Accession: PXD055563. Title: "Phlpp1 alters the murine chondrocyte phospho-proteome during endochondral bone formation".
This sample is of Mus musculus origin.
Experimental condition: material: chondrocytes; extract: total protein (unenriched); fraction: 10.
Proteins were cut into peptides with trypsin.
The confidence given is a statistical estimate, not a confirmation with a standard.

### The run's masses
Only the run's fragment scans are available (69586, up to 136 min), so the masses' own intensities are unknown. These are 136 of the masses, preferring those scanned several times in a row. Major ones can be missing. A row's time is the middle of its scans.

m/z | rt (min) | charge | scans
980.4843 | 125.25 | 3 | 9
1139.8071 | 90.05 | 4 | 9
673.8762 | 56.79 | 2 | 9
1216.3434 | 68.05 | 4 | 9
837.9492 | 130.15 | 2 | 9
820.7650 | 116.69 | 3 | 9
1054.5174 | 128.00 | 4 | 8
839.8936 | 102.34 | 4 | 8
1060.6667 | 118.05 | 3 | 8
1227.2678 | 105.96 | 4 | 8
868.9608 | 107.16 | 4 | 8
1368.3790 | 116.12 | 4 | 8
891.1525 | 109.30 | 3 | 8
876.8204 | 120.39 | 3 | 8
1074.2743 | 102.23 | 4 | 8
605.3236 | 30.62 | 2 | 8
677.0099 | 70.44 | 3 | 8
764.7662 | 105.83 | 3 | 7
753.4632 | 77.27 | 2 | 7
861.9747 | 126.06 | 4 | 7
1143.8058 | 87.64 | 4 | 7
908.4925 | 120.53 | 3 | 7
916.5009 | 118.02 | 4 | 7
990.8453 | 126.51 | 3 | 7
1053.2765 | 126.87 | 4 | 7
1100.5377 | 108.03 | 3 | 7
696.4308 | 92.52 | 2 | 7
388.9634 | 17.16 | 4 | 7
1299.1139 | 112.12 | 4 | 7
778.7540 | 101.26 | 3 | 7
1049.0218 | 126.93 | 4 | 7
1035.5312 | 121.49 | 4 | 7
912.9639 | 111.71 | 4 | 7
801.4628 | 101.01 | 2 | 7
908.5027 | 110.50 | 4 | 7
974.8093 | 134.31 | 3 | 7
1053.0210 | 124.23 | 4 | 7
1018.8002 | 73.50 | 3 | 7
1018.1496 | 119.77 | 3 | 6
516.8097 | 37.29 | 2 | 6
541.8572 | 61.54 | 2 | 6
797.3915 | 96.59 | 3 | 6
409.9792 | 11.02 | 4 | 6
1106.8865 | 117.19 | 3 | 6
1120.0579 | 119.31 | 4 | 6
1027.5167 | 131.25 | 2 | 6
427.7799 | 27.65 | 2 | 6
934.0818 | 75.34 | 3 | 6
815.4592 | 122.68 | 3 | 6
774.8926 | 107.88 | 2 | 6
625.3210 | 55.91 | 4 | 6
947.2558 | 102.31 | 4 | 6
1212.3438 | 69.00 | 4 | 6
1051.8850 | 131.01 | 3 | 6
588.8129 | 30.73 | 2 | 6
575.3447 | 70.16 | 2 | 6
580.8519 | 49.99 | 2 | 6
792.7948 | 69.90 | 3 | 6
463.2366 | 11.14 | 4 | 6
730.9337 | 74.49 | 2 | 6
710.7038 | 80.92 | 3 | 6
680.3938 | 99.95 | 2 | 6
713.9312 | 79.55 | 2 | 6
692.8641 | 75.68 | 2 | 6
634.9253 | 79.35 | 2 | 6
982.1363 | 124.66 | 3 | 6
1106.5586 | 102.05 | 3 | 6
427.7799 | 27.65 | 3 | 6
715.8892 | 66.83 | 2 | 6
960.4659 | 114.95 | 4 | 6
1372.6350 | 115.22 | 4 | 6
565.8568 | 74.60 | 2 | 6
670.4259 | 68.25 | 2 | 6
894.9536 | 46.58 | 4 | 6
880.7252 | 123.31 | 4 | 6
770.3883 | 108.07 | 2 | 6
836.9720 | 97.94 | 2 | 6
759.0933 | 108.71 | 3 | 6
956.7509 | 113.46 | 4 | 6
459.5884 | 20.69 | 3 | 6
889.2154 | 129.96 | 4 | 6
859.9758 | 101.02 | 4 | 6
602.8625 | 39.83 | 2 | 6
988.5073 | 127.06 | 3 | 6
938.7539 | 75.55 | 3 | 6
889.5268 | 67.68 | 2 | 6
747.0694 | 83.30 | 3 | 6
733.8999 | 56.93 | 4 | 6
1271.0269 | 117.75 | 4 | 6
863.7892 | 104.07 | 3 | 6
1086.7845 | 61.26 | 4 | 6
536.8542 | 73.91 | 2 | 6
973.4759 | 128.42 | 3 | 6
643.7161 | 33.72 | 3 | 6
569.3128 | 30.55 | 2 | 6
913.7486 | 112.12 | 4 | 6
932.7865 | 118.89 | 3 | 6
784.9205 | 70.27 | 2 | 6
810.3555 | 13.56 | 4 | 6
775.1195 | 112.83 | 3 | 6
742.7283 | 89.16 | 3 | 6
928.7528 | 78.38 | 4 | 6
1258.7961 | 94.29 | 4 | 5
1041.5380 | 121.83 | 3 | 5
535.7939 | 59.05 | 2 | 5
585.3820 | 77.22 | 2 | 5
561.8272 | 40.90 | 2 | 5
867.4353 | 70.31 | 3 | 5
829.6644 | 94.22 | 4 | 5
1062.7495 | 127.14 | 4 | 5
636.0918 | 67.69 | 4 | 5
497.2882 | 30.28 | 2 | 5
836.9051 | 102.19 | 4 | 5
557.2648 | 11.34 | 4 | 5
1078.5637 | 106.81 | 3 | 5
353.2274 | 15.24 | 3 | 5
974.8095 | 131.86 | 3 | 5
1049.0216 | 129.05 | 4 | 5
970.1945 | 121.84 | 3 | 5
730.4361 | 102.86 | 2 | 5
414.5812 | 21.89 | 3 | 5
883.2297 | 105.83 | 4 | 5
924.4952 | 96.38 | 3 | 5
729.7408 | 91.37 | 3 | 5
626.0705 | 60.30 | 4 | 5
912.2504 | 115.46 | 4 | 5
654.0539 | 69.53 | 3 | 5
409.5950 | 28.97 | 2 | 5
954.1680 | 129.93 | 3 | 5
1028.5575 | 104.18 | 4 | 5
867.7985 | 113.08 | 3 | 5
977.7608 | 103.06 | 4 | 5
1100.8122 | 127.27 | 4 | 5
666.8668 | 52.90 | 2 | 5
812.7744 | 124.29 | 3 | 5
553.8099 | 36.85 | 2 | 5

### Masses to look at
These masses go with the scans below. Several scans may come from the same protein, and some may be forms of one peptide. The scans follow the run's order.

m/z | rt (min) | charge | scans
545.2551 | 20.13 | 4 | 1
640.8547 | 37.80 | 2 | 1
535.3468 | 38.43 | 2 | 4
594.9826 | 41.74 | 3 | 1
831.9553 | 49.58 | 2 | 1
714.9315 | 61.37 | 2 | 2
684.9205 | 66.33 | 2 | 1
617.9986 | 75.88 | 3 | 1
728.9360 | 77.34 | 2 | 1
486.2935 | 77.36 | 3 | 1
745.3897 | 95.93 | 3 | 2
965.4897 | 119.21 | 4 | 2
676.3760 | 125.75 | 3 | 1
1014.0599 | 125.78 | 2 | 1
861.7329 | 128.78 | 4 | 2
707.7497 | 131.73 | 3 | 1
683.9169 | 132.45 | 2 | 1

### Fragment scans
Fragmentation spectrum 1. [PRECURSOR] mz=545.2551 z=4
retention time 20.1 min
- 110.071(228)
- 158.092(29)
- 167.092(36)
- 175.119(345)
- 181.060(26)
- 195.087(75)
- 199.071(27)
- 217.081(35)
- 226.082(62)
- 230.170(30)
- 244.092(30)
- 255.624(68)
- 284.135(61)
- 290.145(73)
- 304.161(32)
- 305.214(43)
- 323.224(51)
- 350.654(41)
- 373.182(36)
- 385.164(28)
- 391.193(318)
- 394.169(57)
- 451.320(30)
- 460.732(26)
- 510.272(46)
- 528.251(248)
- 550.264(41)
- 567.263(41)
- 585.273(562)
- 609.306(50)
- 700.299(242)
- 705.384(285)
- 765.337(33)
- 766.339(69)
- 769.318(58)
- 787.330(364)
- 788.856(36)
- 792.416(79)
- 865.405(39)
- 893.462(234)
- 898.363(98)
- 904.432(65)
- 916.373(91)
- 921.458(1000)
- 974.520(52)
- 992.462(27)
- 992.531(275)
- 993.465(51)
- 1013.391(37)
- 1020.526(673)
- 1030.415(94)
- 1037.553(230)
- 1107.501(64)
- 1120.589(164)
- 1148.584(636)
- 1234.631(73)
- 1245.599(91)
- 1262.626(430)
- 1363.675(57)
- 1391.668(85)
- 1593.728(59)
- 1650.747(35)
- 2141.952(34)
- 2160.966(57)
Peaks accounted for: 175.12 (y_1 +R); 290.15 (y_2 +D); 391.19 (y_3 +T); 528.25 (y_4 +H); 585.27 (y_5 +G); 700.30 (y_6 +D); 350.65 (y_6++); 787.33 (y_7 +S); 394.17 (y_7++); 916.37 (y_8 +E); 1030.42 (y_9 +N); 705.38 (b_3 +[+304.2071]-RED); 792.42 (b_4 +S); 921.46 (b_5 +E); 1020.53 (b_6 +V); 1148.58 (b_7 +Q); 1262.63 (b_8 +N); 1391.67 (b_9 +E); 1593.73 (b_11 +SD); 1650.75 (b_12 +G); 158.09 (y_1-NH3); 373.18 (y_3-H2O); 255.62 (y_4-H2O++); 567.26 (y_5-H2O); 284.14 (y_5-H2O++); 769.32 (y_7-H2O); 385.16 (y_7-H2O++); 898.36 (y_8-H2O); 1013.39 (y_9-NH3); 904.43 (b_5-NH3); 1245.60 (b_8-NH3); 788.86 (b_11-NH3++); 893.46 (a_5); 992.53 (a_6); 1120.59 (a_7); 1234.63 (a_8); 1363.68 (a_9); 167.09 (int. GH-CO); 195.09 (int. GH); 199.07 (int. SE-H2O); 217.08 (int. SE); 226.08 (int. NE-H2O); 244.09 (int. NE); 110.07 (immonium H); 305.21 (cleaved tag)
Ranked matches:
1. [+304.2071]-REDSEVQNESDGHTDR, probability 0.99
Protein: Protein IWS1 homolog (Iws1, Q8C1D8)

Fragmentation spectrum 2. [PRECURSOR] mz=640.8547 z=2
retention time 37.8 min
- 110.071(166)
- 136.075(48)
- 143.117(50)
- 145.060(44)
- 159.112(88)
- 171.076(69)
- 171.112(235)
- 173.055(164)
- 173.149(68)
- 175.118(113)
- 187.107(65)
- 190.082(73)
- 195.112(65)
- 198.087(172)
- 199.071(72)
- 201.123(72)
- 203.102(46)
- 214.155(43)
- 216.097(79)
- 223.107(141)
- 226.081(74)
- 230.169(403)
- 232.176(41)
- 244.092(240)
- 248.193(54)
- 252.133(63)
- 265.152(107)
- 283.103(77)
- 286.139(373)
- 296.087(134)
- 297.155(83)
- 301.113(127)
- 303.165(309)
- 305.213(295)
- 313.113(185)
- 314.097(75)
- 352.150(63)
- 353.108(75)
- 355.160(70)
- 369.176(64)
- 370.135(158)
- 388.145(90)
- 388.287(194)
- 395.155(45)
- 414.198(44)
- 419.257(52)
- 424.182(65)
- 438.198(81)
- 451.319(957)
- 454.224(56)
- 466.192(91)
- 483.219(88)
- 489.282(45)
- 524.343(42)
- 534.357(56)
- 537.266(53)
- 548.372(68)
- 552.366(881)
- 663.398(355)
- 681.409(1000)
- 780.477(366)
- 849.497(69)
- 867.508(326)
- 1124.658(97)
Peaks accounted for: 451.32 (y_1 +K[+304.2071]); 552.37 (y_2 +T); 681.41 (y_3 +E); 780.48 (y_4 +V); 867.51 (y_5 +S); 171.11 (b_2 +LG); 286.14 (b_3 +D); 414.20 (b_4 +Q); 534.36 (y_2-H2O); 663.40 (y_3-H2O); 849.50 (y_5-H2O); 489.28 (y_6-H2O++); 483.22 (b_5-H2O); 143.12 (a_2); 145.06 (int. GD-CO); 159.11 (int. SV-CO); 173.06 (int. GD); 187.11 (int. SV); 198.09 (int. QS-H2O); 216.10 (int. QS); 244.09 (int. DQ); 301.11 (int. GDQ); 388.15 (int. GDQS); 305.21 (cleaved tag)
Ranked matches:
1. LGDQSVETK[+304.2071], probability 0.99
Protein: m-AAA protease-interacting protein 1, mitochondrial (Maip1, Q8BHE8)

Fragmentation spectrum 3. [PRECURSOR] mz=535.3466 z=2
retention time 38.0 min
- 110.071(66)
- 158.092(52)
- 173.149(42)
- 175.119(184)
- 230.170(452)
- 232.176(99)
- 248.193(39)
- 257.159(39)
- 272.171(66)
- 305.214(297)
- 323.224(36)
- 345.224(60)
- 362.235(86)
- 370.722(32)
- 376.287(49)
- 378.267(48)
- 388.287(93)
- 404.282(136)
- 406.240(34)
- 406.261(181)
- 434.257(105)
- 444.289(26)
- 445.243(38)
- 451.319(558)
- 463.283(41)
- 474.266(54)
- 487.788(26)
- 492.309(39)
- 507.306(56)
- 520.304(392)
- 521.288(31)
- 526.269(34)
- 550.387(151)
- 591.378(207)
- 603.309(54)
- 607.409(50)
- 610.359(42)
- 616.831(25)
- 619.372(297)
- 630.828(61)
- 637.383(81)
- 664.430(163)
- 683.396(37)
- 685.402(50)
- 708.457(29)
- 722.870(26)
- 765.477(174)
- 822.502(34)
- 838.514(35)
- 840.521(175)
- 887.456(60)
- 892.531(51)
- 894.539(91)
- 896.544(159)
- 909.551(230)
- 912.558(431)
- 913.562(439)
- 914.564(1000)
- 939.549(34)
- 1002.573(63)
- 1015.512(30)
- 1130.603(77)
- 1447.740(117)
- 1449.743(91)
Peaks accounted for: nothing assigned
Ranked matches: none found

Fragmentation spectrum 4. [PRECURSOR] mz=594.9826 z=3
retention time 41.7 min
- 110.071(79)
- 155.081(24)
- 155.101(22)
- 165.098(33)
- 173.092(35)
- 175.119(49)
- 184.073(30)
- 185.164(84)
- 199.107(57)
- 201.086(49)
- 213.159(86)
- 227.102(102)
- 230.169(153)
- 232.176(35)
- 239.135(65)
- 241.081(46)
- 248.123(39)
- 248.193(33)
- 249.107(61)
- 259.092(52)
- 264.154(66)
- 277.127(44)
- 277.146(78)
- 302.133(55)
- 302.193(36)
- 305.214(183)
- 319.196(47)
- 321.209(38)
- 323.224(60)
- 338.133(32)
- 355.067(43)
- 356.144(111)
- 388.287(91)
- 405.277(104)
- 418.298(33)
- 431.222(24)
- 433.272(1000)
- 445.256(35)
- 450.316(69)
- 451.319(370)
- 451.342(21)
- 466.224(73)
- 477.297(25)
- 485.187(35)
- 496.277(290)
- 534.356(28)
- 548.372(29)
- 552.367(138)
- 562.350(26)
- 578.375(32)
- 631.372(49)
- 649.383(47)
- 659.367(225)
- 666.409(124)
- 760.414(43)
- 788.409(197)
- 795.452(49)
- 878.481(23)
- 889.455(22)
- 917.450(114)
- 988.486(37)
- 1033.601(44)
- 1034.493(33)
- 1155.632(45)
Peaks accounted for: 451.32 (y_1 +K[+304.2071]); 552.37 (y_2 +T); 666.41 (y_3 +N); 795.45 (y_4 +E); 433.27 (b_1 +[+304.2071]-Q); 659.37 (b_3 +PE); 788.41 (b_4 +E); 917.45 (b_5 +E); 988.49 (b_6 +A); 534.36 (y_2-H2O); 649.38 (y_3-NH3); 405.28 (a_1); 631.37 (a_3); 760.41 (a_4); 889.46 (a_5); 173.09 (int. EA-CO); 199.11 (int. PE-CO); 201.09 (int. EA); 227.10 (int. PE); 241.08 (int. EE-H2O); 259.09 (int. EE); 338.13 (int. PEE-H2O); 356.14 (int. PEE); 485.19 (int. PEEE); 305.21 (cleaved tag)
Ranked matches:
1. [+304.2071]-QPEEEAENTK[+304.2071], probability 0.99
Protein: Pericentriolar material 1 protein (Pcm1, Q9R0L6)

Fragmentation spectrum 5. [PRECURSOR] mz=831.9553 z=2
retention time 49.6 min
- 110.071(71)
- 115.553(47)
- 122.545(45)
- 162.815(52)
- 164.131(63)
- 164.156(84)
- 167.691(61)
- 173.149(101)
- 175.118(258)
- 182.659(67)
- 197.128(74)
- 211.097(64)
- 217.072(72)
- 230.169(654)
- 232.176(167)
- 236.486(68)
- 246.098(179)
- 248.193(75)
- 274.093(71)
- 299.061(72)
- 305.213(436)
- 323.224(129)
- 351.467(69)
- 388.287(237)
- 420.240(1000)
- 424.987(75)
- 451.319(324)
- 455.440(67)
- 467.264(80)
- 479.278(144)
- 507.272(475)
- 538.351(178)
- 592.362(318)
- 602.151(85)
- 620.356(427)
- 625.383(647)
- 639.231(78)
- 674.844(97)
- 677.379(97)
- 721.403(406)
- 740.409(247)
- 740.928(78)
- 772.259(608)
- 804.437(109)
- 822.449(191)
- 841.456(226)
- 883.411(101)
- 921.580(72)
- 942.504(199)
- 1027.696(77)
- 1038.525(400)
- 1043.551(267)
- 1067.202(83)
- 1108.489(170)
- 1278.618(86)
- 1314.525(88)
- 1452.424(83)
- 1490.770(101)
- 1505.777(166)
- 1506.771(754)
Peaks accounted for: 451.32 (y_1 +K[+304.2071]); 538.35 (y_2 +S); 625.38 (y_3 +S); 740.41 (y_4 +D); 841.46 (y_5 +T); 942.50 (y_6 +T); 1043.55 (y_7 +T); 420.24 (b_1 +[+304.2071]-D); 507.27 (b_2 +S); 620.36 (b_3 +L); 721.40 (b_4 +T); 822.45 (b_5 +T); 1038.53 (b_7 +TD); 804.44 (b_5-H2O); 479.28 (a_2); 592.36 (a_3); 305.21 (cleaved tag)
Ranked matches:
1. [+304.2071]-DSLTTTDSSK[+304.2071], probability 0.99
Protein: Pericentriolar material 1 protein (Pcm1, Q9R0L6)

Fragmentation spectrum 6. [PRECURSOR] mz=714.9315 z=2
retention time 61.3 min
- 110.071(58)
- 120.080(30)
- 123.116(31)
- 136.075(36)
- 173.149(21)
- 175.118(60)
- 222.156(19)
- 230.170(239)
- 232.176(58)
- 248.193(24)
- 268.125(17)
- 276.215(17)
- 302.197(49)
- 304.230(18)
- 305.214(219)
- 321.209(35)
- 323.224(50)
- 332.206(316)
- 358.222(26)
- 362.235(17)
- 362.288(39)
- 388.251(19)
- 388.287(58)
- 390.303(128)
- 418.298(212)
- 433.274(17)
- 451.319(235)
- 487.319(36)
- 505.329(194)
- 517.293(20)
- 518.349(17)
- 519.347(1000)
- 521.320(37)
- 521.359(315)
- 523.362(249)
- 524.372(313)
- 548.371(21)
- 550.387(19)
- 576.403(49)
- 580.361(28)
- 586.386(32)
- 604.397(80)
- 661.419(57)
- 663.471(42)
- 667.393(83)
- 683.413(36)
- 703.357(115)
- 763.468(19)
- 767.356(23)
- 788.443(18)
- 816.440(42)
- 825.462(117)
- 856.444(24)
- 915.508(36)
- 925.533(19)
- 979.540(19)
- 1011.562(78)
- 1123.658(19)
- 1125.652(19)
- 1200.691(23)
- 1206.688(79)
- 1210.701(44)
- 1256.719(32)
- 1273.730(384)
Peaks accounted for: 451.32 (y_1 +K[+304.2071]); 580.36 (y_2 +E); 667.39 (y_3 +S); 825.46 (y_5 +GT); 1011.56 (y_7 +SV); 418.30 (b_1 +[+304.2071]-L); 505.33 (b_2 +S); 604.40 (b_3 +V); 661.42 (b_4 +G); 487.32 (b_2-H2O); 586.39 (b_3-H2O); 390.30 (a_1); 576.40 (a_3); 305.21 (cleaved tag)
Ranked matches:
1. [+304.2071]-LSVGTSEK[+304.2071], probability 0.99
Protein: Replication factor C subunit 5 (Rfc5, Q9D0F6)

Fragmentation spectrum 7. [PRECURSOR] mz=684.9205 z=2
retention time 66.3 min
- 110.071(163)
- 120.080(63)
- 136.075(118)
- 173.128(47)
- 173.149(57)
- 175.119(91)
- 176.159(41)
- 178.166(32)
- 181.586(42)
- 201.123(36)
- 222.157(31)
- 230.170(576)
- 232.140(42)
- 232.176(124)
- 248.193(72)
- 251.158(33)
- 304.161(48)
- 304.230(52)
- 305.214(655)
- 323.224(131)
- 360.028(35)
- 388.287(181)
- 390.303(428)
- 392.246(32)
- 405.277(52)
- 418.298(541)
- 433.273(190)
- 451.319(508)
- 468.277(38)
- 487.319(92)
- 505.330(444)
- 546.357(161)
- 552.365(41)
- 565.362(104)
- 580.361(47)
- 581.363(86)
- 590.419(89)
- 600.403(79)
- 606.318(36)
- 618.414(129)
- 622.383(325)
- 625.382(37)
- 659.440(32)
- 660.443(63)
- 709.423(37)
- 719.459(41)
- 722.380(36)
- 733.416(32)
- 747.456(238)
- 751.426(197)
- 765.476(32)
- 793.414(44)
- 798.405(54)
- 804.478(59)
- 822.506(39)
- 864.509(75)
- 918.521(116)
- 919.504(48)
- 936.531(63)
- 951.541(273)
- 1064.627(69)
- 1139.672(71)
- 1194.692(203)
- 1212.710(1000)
Peaks accounted for: 451.32 (y_1 +K[+304.2071]); 565.36 (y_2 +N); 622.38 (y_3 +G); 751.43 (y_4 +E); 864.51 (y_5 +I); 951.54 (y_6 +S); 418.30 (b_1 +[+304.2071]-I); 505.33 (b_2 +S); 618.41 (b_3 +I); 747.46 (b_4 +E); 804.48 (b_5 +G); 918.52 (b_6 +N); 733.42 (y_4-H2O); 487.32 (b_2-H2O); 600.40 (b_3-H2O); 390.30 (a_1); 590.42 (a_3); 719.46 (a_4); 173.13 (int. SI-CO); 201.12 (int. SI); 305.21 (cleaved tag)
Ranked matches:
1. [+304.2071]-ISIEGNK[+304.2071], probability 0.90
2. [+304.2071]-LSLEGNK[+304.2071], probability 0.05
Leucine and isoleucine cannot be told apart here.
Protein: Protein IWS1 homolog (Iws1, Q8C1D8) (or a close relative)

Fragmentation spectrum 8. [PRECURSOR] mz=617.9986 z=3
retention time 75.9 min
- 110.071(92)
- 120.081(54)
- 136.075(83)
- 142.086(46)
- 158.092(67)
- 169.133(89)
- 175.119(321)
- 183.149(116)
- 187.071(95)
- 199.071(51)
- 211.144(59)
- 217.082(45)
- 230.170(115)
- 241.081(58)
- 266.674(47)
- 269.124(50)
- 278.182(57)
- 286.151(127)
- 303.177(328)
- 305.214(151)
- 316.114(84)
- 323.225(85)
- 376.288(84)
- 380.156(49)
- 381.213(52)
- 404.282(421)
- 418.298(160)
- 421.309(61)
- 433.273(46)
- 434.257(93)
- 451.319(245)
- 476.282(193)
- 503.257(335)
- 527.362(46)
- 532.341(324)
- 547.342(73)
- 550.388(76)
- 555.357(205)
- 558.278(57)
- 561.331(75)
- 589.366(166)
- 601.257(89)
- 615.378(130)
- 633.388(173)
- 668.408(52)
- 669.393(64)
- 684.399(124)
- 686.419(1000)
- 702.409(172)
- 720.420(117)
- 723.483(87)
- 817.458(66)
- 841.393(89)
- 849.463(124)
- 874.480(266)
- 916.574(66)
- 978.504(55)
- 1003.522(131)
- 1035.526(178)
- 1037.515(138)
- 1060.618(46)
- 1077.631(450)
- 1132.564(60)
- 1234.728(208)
Peaks accounted for: 175.12 (y_1 +R); 476.28 (y_4 +STI); 589.37 (y_5 +L); 686.42 (y_6 +P); 817.46 (y_7 +M); 874.48 (y_8 +G); 1003.52 (y_9 +E); 1132.56 (y_10 +E); 404.28 (b_1 +[+304.2071]-V); 532.34 (b_2 +Q); 633.39 (b_3 +T); 720.42 (b_4 +S); 849.46 (b_5 +E); 978.50 (b_6 +E); 1035.53 (b_7 +G); 158.09 (y_1-NH3); 668.41 (y_6-H2O); 669.39 (y_6-NH3); 558.28 (y_10-NH3++); 615.38 (b_3-H2O); 702.41 (b_4-H2O); 376.29 (a_1); 183.15 (int. PL-CO); 187.07 (int. EG); 199.07 (int. SE-H2O); 211.14 (int. PL); 217.08 (int. SE); 316.11 (int. EEG); 305.21 (cleaved tag)
Ranked matches:
1. [+304.2071]-VQTSEEGMPLSTIR, probability 0.99
Protein: Cyclin-dependent kinase 6 (Cdk6, Q64261)

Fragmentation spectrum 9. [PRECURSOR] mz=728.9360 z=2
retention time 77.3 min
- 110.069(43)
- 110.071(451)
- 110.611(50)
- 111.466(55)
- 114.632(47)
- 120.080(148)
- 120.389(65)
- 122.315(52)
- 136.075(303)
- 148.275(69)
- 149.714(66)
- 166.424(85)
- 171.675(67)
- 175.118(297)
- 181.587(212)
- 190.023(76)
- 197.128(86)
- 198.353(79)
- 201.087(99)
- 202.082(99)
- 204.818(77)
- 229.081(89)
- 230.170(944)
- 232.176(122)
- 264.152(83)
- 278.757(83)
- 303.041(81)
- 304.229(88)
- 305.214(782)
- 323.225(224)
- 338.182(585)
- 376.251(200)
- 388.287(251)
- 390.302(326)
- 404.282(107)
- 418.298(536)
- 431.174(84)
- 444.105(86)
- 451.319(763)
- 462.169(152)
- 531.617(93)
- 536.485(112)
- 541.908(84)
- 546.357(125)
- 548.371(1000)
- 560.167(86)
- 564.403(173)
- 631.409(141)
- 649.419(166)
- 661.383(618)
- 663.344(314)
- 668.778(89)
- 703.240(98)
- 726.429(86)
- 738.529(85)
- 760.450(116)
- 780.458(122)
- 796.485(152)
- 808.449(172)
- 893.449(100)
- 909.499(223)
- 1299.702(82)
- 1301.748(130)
Peaks accounted for: 451.32 (y_1 +K[+304.2071]); 548.37 (y_2 +P); 649.42 (y_3 +T); 796.49 (y_4 +F); 418.30 (b_1 +[+304.2071]-I); 546.36 (b_2 +Q); 661.38 (b_3 +D); 808.45 (b_4 +F); 909.50 (b_5 +T); 631.41 (y_3-H2O); 390.30 (a_1); 780.46 (a_4); 120.08 (immonium F); 305.21 (cleaved tag)
Ranked matches:
1. [+304.2071]-IQDFTPK[+304.2071], probability 0.99
Protein: FHF complex subunit HOOK interacting protein 2A (Fhip2a, Q8CDM8)

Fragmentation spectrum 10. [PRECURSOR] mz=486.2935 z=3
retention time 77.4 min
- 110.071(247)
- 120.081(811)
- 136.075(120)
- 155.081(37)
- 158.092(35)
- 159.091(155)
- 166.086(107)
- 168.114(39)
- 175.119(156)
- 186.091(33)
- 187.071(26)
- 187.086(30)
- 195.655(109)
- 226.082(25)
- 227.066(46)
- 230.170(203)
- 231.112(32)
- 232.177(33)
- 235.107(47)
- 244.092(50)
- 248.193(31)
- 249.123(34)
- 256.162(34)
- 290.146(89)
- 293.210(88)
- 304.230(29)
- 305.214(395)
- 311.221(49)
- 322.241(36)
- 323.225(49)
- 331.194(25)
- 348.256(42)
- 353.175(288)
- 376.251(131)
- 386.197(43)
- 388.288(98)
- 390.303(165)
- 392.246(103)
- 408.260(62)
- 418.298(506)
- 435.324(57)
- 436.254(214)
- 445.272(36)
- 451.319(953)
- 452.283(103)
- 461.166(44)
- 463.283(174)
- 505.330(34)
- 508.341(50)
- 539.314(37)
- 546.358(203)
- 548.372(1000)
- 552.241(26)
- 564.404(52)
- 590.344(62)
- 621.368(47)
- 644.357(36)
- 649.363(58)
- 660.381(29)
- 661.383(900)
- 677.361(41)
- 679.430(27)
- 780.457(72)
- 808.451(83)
Same neutral mass as scan 9, in a different charge state and at about the same time. Recurring here: that scan's b_1, b_2, b_3, b_4, y_1 and y_2.
Peaks accounted for: 451.32 (y_1 +K[+304.2071]); 548.37 (y_2 +P); 418.30 (b_1 +[+304.2071]-I); 546.36 (b_2 +Q); 661.38 (b_3 +D); 808.45 (b_4 +F); 644.36 (b_3-NH3); 390.30 (a_1); 780.46 (a_4); 231.11 (int. FT-H2O); 244.09 (int. QD); 249.12 (int. FT); 120.08 (immonium F); 305.21 (cleaved tag)
Ranked matches:
1. [+304.2071]-IQDFTPK[+304.2071], probability 0.99
Protein: FHF complex subunit HOOK interacting protein 2A (Fhip2a, Q8CDM8)

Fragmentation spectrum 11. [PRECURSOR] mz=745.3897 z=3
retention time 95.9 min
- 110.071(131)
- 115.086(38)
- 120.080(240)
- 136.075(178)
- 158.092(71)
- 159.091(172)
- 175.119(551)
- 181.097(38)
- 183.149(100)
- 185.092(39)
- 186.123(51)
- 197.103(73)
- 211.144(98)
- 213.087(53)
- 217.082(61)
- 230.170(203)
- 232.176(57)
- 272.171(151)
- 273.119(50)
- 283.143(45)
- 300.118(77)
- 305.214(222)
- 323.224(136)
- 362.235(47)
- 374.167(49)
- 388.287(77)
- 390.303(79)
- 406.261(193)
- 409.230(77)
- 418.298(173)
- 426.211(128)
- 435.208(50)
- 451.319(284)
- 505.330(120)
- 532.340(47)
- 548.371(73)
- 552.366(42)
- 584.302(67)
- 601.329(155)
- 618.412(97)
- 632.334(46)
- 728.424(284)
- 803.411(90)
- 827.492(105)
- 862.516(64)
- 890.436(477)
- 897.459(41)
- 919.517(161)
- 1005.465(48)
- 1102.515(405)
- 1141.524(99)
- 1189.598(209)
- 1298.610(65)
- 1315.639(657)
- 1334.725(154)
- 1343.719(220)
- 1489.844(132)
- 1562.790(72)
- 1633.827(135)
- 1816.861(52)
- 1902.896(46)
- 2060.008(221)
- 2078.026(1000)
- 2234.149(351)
Peaks accounted for: 175.12 (y_1 +R); 601.33 (y_5); 803.41 (y_7 +MA); 890.44 (y_8 +S); 1005.47 (y_9 +D); 1102.52 (y_10 +P); 1315.64 (y_12 +GR); 1816.86 (y_16); 418.30 (b_1 +[+304.2071]-L); 505.33 (b_2 +S); 618.41 (b_3 +L); 919.52 (b_5 +WD); 1562.79 (b_11); 1633.83 (b_12 +A); 158.09 (y_1-NH3); 273.12 (y_2-NH3); 374.17 (y_3-NH3); 584.30 (y_5-NH3); 1298.61 (y_12-NH3); 390.30 (a_1); 2234.15 (precursor); 183.15 (int. PL-CO); 185.09 (int. PD-CO); 211.14 (int. PL); 213.09 (int. PD); 217.08 (int. TD); 300.12 (int. PDS); 426.21 (int. DGRP); 159.09 (immonium W); 305.21 (cleaved tag)
Ranked matches:
1. [+304.2071]-LSLWDGRPDSMAPLTDR, probability 0.99
Protein: Conserved oligomeric Golgi complex subunit 3 (Cog3, E9QL65)

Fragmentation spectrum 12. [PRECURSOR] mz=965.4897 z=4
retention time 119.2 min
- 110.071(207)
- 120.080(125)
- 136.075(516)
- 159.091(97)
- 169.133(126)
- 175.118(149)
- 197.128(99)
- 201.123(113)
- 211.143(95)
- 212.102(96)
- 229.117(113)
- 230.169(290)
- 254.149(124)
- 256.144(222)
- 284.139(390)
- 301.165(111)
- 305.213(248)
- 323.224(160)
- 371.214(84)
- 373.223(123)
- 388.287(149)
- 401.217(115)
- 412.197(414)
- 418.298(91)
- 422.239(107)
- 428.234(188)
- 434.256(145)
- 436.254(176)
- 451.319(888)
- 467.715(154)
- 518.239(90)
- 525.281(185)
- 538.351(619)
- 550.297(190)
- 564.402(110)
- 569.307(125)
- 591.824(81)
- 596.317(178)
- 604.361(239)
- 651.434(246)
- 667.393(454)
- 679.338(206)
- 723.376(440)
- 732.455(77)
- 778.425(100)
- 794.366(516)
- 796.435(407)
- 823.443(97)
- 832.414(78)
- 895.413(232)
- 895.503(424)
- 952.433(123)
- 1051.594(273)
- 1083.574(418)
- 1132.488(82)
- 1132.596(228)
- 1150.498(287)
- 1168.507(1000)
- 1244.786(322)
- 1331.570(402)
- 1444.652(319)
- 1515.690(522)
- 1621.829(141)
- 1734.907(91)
Peaks accounted for: 451.32 (y_1 +K[+304.2071]); 538.35 (y_2 +S); 667.39 (y_3 +E); 796.44 (y_4 +E); 895.50 (y_5 +V); 1051.59 (y_7 +GV); 436.25 (b_1 +[+304.2071]-M); 550.30 (b_2 +N); 679.34 (b_3 +E); 794.37 (b_4 +D); 895.41 (b_5 +T); 952.43 (b_6 +G); 1168.51 (b_8 +TD); 1331.57 (b_9 +Y); 1444.65 (b_10 +L); 1515.69 (b_11 +A); 778.43 (y_4-H2O); 1150.50 (b_8-H2O); 201.12 (int. VE-CO); 229.12 (int. VE); 256.14 (int. PW-CO); 284.14 (int. PW); 412.20 (int. PWQ); 525.28 (int. PWQL); 596.32 (int. PWQLA); 136.08 (immonium Y); 159.09 (immonium W); 305.21 (cleaved tag)
Ranked matches:
1. [+304.2071]-MNEDTGTDYLAPWQLAQVADGGGIGVVEESK[+304.2071], probability 0.99
Protein: Prostaglandin reductase 2 (Ptgr2, Q8VDQ1)

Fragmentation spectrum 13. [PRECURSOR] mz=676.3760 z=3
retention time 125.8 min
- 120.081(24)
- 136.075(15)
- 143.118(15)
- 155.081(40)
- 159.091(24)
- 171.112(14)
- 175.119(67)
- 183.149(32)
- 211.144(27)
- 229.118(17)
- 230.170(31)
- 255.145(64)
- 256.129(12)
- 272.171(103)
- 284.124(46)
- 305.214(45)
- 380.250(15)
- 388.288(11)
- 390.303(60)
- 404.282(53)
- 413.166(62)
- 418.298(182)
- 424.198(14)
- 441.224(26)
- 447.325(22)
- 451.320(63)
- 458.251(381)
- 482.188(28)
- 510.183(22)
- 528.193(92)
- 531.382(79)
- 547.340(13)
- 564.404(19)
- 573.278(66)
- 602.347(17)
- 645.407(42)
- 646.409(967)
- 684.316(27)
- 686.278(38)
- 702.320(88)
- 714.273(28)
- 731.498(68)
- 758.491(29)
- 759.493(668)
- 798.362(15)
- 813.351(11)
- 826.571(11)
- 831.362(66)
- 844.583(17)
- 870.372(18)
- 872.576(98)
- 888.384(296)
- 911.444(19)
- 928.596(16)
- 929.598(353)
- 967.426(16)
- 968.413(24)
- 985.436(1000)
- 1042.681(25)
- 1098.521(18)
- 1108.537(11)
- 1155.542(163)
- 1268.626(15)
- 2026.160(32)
Peaks accounted for: 175.12 (y_1 +R); 272.17 (y_2 +P); 458.25 (y_3 +W); 573.28 (y_4 +D); 702.32 (y_5 +E); 831.36 (y_6 +E); 888.38 (y_7 +G); 985.44 (y_8 +P); 1098.52 (y_9 +L); 1155.54 (y_10 +G); 1268.63 (y_11 +I); 418.30 (b_1 +[+304.2071]-I); 531.38 (b_2 +L); 646.41 (b_3 +D); 759.49 (b_4 +I); 872.58 (b_5 +I); 929.60 (b_6 +G); 1042.68 (b_7 +L); 255.15 (y_2-NH3); 441.22 (y_3-NH3); 813.35 (y_6-H2O); 870.37 (y_7-H2O); 967.43 (y_8-H2O); 968.41 (y_8-NH3); 390.30 (a_1); 731.50 (a_4); 844.58 (a_5); 143.12 (int. IG-CO); 155.08 (int. PG); 171.11 (int. IG); 183.15 (int. LP-CO); 211.14 (int. LP); 229.12 (int. LD); 284.12 (int. PGE); 413.17 (int. PGEE); 528.19 (int. PGEED); 714.27 (int. PGEEDW); 159.09 (immonium W); 305.21 (cleaved tag)
Ranked matches:
1. [+304.2071]-ILDIIGLPGEEDWPR, probability 0.99
Protein: Cyclin-dependent kinase 6 (Cdk6, Q64261)

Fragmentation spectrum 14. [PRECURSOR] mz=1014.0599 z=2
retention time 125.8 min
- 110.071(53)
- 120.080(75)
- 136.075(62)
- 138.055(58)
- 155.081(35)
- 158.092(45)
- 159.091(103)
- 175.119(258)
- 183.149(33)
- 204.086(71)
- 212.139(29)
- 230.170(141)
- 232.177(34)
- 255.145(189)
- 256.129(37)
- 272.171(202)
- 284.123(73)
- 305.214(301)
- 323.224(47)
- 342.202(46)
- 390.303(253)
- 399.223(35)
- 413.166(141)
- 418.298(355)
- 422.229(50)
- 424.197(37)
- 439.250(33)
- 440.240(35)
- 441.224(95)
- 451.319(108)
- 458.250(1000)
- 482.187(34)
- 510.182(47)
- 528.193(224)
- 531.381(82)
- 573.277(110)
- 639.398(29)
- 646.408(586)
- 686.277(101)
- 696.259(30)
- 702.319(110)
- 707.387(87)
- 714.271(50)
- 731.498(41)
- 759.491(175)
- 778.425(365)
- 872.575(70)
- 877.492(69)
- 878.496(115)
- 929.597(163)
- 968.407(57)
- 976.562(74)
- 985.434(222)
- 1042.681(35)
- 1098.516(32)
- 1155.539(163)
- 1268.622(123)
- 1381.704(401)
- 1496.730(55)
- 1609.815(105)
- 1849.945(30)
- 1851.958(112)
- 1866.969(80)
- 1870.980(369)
The same neutral mass as scan 13, in a different charge state and at about the same time. Shared peaks include scan 13's y_2, y_3, y_4, y_5, y_8, y_9, y_10 and y_11.
Peaks accounted for: 175.12 (y_1 +R); 272.17 (y_2 +P); 458.25 (y_3 +W); 573.28 (y_4 +D); 702.32 (y_5 +E); 985.43 (y_8 +PGE); 1098.52 (y_9 +L); 1155.54 (y_10 +G); 1268.62 (y_11 +I); 1381.70 (y_12 +I); 1496.73 (y_13 +D); 1609.82 (y_14 +L); 418.30 (b_1 +[+304.2071]-I); 531.38 (b_2 +L); 646.41 (b_3 +D); 759.49 (b_4 +I); 872.58 (b_5 +I); 929.60 (b_6 +G); 1042.68 (b_7 +L); 158.09 (y_1-NH3); 255.15 (y_2-NH3); 440.24 (y_3-H2O); 441.22 (y_3-NH3); 968.41 (y_8-NH3); 390.30 (a_1); 731.50 (a_4); 155.08 (int. PG); 284.12 (int. PGE); 342.20 (int. LDI); 399.22 (int. DIIG); 413.17 (int. PGEE); 528.19 (int. PGEED); 714.27 (int. PGEEDW); 159.09 (immonium W); 305.21 (cleaved tag)
Ranked matches:
1. [+304.2071]-ILDIIGLPGEEDWPR, probability 0.99
Protein: Cyclin-dependent kinase 6 (Cdk6, Q64261)

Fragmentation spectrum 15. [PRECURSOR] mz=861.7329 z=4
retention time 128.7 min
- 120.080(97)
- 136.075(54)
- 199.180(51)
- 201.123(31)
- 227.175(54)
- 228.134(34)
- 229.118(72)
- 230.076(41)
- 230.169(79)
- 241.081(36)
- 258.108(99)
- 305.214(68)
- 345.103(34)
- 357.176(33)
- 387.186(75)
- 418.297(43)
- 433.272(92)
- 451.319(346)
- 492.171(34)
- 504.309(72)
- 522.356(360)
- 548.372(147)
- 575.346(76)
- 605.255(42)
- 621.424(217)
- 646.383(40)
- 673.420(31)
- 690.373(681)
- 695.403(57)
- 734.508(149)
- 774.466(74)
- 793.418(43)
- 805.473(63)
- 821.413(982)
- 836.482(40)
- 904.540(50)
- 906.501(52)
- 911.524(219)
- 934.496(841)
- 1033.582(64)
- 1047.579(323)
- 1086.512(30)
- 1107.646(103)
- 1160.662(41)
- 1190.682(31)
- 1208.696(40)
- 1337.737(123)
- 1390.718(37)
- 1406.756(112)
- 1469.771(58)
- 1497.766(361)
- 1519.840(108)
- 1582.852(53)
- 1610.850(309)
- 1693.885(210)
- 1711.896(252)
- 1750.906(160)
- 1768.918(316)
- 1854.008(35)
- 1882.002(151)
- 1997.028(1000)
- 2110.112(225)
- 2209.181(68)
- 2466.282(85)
Peaks accounted for: 451.32 (y_1 +K[+304.2071]); 522.36 (y_2 +A); 621.42 (y_3 +V); 734.51 (y_4 +L); 418.30 (b_1 +[+304.2071]-L); 774.47 (b_4 +QVE); 911.52 (b_5 +H); 1107.65 (b_7 +PV); 1208.70 (b_8 +T); 1337.74 (b_9 +E); 1497.77 (b_10 +C[+57.0215]); 1610.85 (b_11 +I); 1711.90 (b_12 +T); 1768.92 (b_13 +G); 1882.00 (b_14 +L); 1997.03 (b_15 +D); 2110.11 (b_16 +L); 2209.18 (b_17 +V); 2466.28 (b_19 +QE); 1190.68 (b_8-H2O); 1693.89 (b_12-H2O); 1750.91 (b_13-H2O); 1469.77 (a_10); 1582.85 (a_11); 1854.01 (a_14); 199.18 (int. IL-CO); 201.12 (int. VT); 227.18 (int. IL); 228.13 (int. QV); 229.12 (int. VE); 258.11 (int. QE); 357.18 (int. QVE); 387.19 (int. TGLD); 305.21 (cleaved tag)
Ranked matches:
1. [+304.2071]-LQVEHPVTEC[+57.0215]ITGLDLVQEMILVAK[+304.2071], probability 0.99
Protein: Propionyl-CoA carboxylase alpha chain, mitochondrial (Pcca, Q91ZA3)

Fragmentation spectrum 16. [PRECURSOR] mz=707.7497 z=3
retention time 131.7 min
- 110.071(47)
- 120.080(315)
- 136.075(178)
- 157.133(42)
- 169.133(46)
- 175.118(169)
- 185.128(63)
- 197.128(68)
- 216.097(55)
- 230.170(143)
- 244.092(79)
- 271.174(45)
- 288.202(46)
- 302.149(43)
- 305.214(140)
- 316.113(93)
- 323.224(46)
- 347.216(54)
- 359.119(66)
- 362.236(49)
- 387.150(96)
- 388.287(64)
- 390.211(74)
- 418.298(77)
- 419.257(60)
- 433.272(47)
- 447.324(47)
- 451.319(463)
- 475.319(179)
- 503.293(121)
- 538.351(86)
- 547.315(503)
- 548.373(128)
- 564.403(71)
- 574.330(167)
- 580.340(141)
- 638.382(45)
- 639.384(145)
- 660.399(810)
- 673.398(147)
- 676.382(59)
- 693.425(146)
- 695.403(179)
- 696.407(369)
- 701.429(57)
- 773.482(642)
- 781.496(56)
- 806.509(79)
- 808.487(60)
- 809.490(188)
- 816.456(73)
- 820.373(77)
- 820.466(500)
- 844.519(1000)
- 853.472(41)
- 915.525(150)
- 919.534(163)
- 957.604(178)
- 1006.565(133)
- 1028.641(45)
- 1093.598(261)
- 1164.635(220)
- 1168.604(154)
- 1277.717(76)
Peaks accounted for: 175.12 (y_1 +R); 288.20 (y_2 +L); 503.29 (y_4 +SQ); 574.33 (y_5 +A); 673.40 (y_6 +V); 820.47 (y_7 +F); 919.53 (y_8 +V); 1006.57 (y_9 +S); 1093.60 (y_10 +S); 1164.64 (y_11 +A); 1277.72 (y_12 +I); 419.26 (b_1 +[+304.2071]-N); 547.32 (b_2 +Q); 660.40 (b_3 +L); 773.48 (b_4 +L); 844.52 (b_5 +A); 957.60 (b_6 +I); 1028.64 (b_7 +A); 271.17 (y_2-NH3); 157.13 (int. LA-CO); 185.13 (int. LA); 216.10 (int. SQ); 120.08 (immonium F); 305.21 (cleaved tag)
Ranked matches:
1. [+304.2071]-NQLLAIASSVFVASQLR, probability 0.99
Protein: Propionyl-CoA carboxylase alpha chain, mitochondrial (Pcca, Q91ZA3)

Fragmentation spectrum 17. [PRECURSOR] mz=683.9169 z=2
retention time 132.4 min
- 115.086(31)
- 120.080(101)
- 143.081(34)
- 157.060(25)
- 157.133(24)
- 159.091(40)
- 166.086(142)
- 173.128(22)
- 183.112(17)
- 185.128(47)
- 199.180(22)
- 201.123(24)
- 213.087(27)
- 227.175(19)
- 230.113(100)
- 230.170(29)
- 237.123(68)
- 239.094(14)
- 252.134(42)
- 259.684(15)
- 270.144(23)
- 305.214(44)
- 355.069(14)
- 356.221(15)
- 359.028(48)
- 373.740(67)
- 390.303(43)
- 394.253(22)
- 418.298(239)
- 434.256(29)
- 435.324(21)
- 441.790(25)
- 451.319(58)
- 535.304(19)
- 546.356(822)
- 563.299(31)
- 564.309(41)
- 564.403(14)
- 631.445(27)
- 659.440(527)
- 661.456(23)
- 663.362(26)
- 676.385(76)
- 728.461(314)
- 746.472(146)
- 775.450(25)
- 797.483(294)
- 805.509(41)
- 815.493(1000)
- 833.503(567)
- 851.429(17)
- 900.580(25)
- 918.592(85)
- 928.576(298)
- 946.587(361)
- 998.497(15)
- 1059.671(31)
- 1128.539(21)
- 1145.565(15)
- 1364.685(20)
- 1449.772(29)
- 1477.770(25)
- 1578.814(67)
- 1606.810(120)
Peaks accounted for: 166.09 (y_1 +F); 237.12 (y_2 +A); 418.30 (b_1 +[+304.2071]-I); 546.36 (b_2 +Q); 659.44 (b_3 +L); 746.47 (b_4 +S); 833.50 (b_5 +S); 946.59 (b_6 +L); 1059.67 (b_7 +I); 728.46 (b_4-H2O); 815.49 (b_5-H2O); 928.58 (b_6-H2O); 390.30 (a_1); 631.45 (a_3); 805.51 (a_5); 918.59 (a_6); 115.09 (int. AA-CO); 143.08 (int. AA); 157.13 (int. IA-CO); 173.13 (int. LS-CO); 183.11 (int. LS-H2O); 185.13 (int. IA); 199.18 (int. LI-CO); 201.12 (int. LS); 227.18 (int. LI); 120.08 (immonium F); 305.21 (cleaved tag)
Ranked matches:
1. [+304.2071]-IQLSSLIAAF, probability 0.99
Protein: Replication factor C subunit 5 (Rfc5, Q9D0F6)

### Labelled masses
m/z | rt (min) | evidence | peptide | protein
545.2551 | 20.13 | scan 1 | [+304.2071]-REDSEVQNESDGHTDR | Iws1
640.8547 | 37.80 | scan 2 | LGDQSVETK[+304.2071] | Maip1
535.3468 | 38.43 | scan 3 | unknown | -
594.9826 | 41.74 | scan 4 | [+304.2071]-QPEEEAENTK[+304.2071] | Pcm1
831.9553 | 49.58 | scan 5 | [+304.2071]-DSLTTTDSSK[+304.2071] | Pcm1
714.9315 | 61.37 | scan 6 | [+304.2071]-LSVGTSEK[+304.2071] | Rfc5
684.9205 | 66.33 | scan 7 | [+304.2071]-ISIEGNK[+304.2071] | Iws1 (or a close relative)
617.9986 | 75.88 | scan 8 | [+304.2071]-VQTSEEGMPLSTIR | Cdk6
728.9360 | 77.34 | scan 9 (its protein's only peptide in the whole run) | [+304.2071]-IQDFTPK[+304.2071] | Fhip2a (rests on one peptide)
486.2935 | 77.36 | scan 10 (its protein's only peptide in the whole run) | [+304.2071]-IQDFTPK[+304.2071] | Fhip2a (rests on one peptide)
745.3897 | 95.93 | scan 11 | [+304.2071]-LSLWDGRPDSMAPLTDR | Cog3
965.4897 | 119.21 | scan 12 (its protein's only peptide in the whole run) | [+304.2071]-MNEDTGTDYLAPWQLAQVADGGGIGVVEESK[+304.2071] | Ptgr2 (rests on one peptide)
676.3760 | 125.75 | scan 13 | [+304.2071]-ILDIIGLPGEEDWPR | Cdk6
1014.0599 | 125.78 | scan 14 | [+304.2071]-ILDIIGLPGEEDWPR | Cdk6
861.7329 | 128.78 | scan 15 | [+304.2071]-LQVEHPVTEC[+57.0215]ITGLDLVQEMILVAK[+304.2071] | Pcca
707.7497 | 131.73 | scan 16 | [+304.2071]-NQLLAIASSVFVASQLR | Pcca
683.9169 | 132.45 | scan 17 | [+304.2071]-IQLSSLIAAF | Rfc5

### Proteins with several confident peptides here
- Scans 1 and 7: 2 peptides of Protein IWS1 homolog (Iws1, Q8C1D8). These scans cover residues 286-301 and 757-763 of its 766 residues. 1 of the peptides could also come from a close relative.
- Scans 4 and 5: 2 peptides of Pericentriolar material 1 protein (Pcm1, Q9R0L6). These scans cover residues 1196-1205 and 1891-1900 of its 2025 residues.
- Scans 6 and 17: 2 peptides of Replication factor C subunit 5 (Rfc5, Q9D0F6). These scans cover residues 311-328 of its 339 residues.
- Scans 8, 13 and 14: 2 peptides of Cyclin-dependent kinase 6 (Cdk6, Q64261). These scans cover residues 47-60 and 231-245 of its 326 residues.
- Scans 15 and 16: 2 peptides of Propionyl-CoA carboxylase alpha chain, mitochondrial (Pcca, Q91ZA3). These scans cover residues 350-374 and 519-535 of its 724 residues.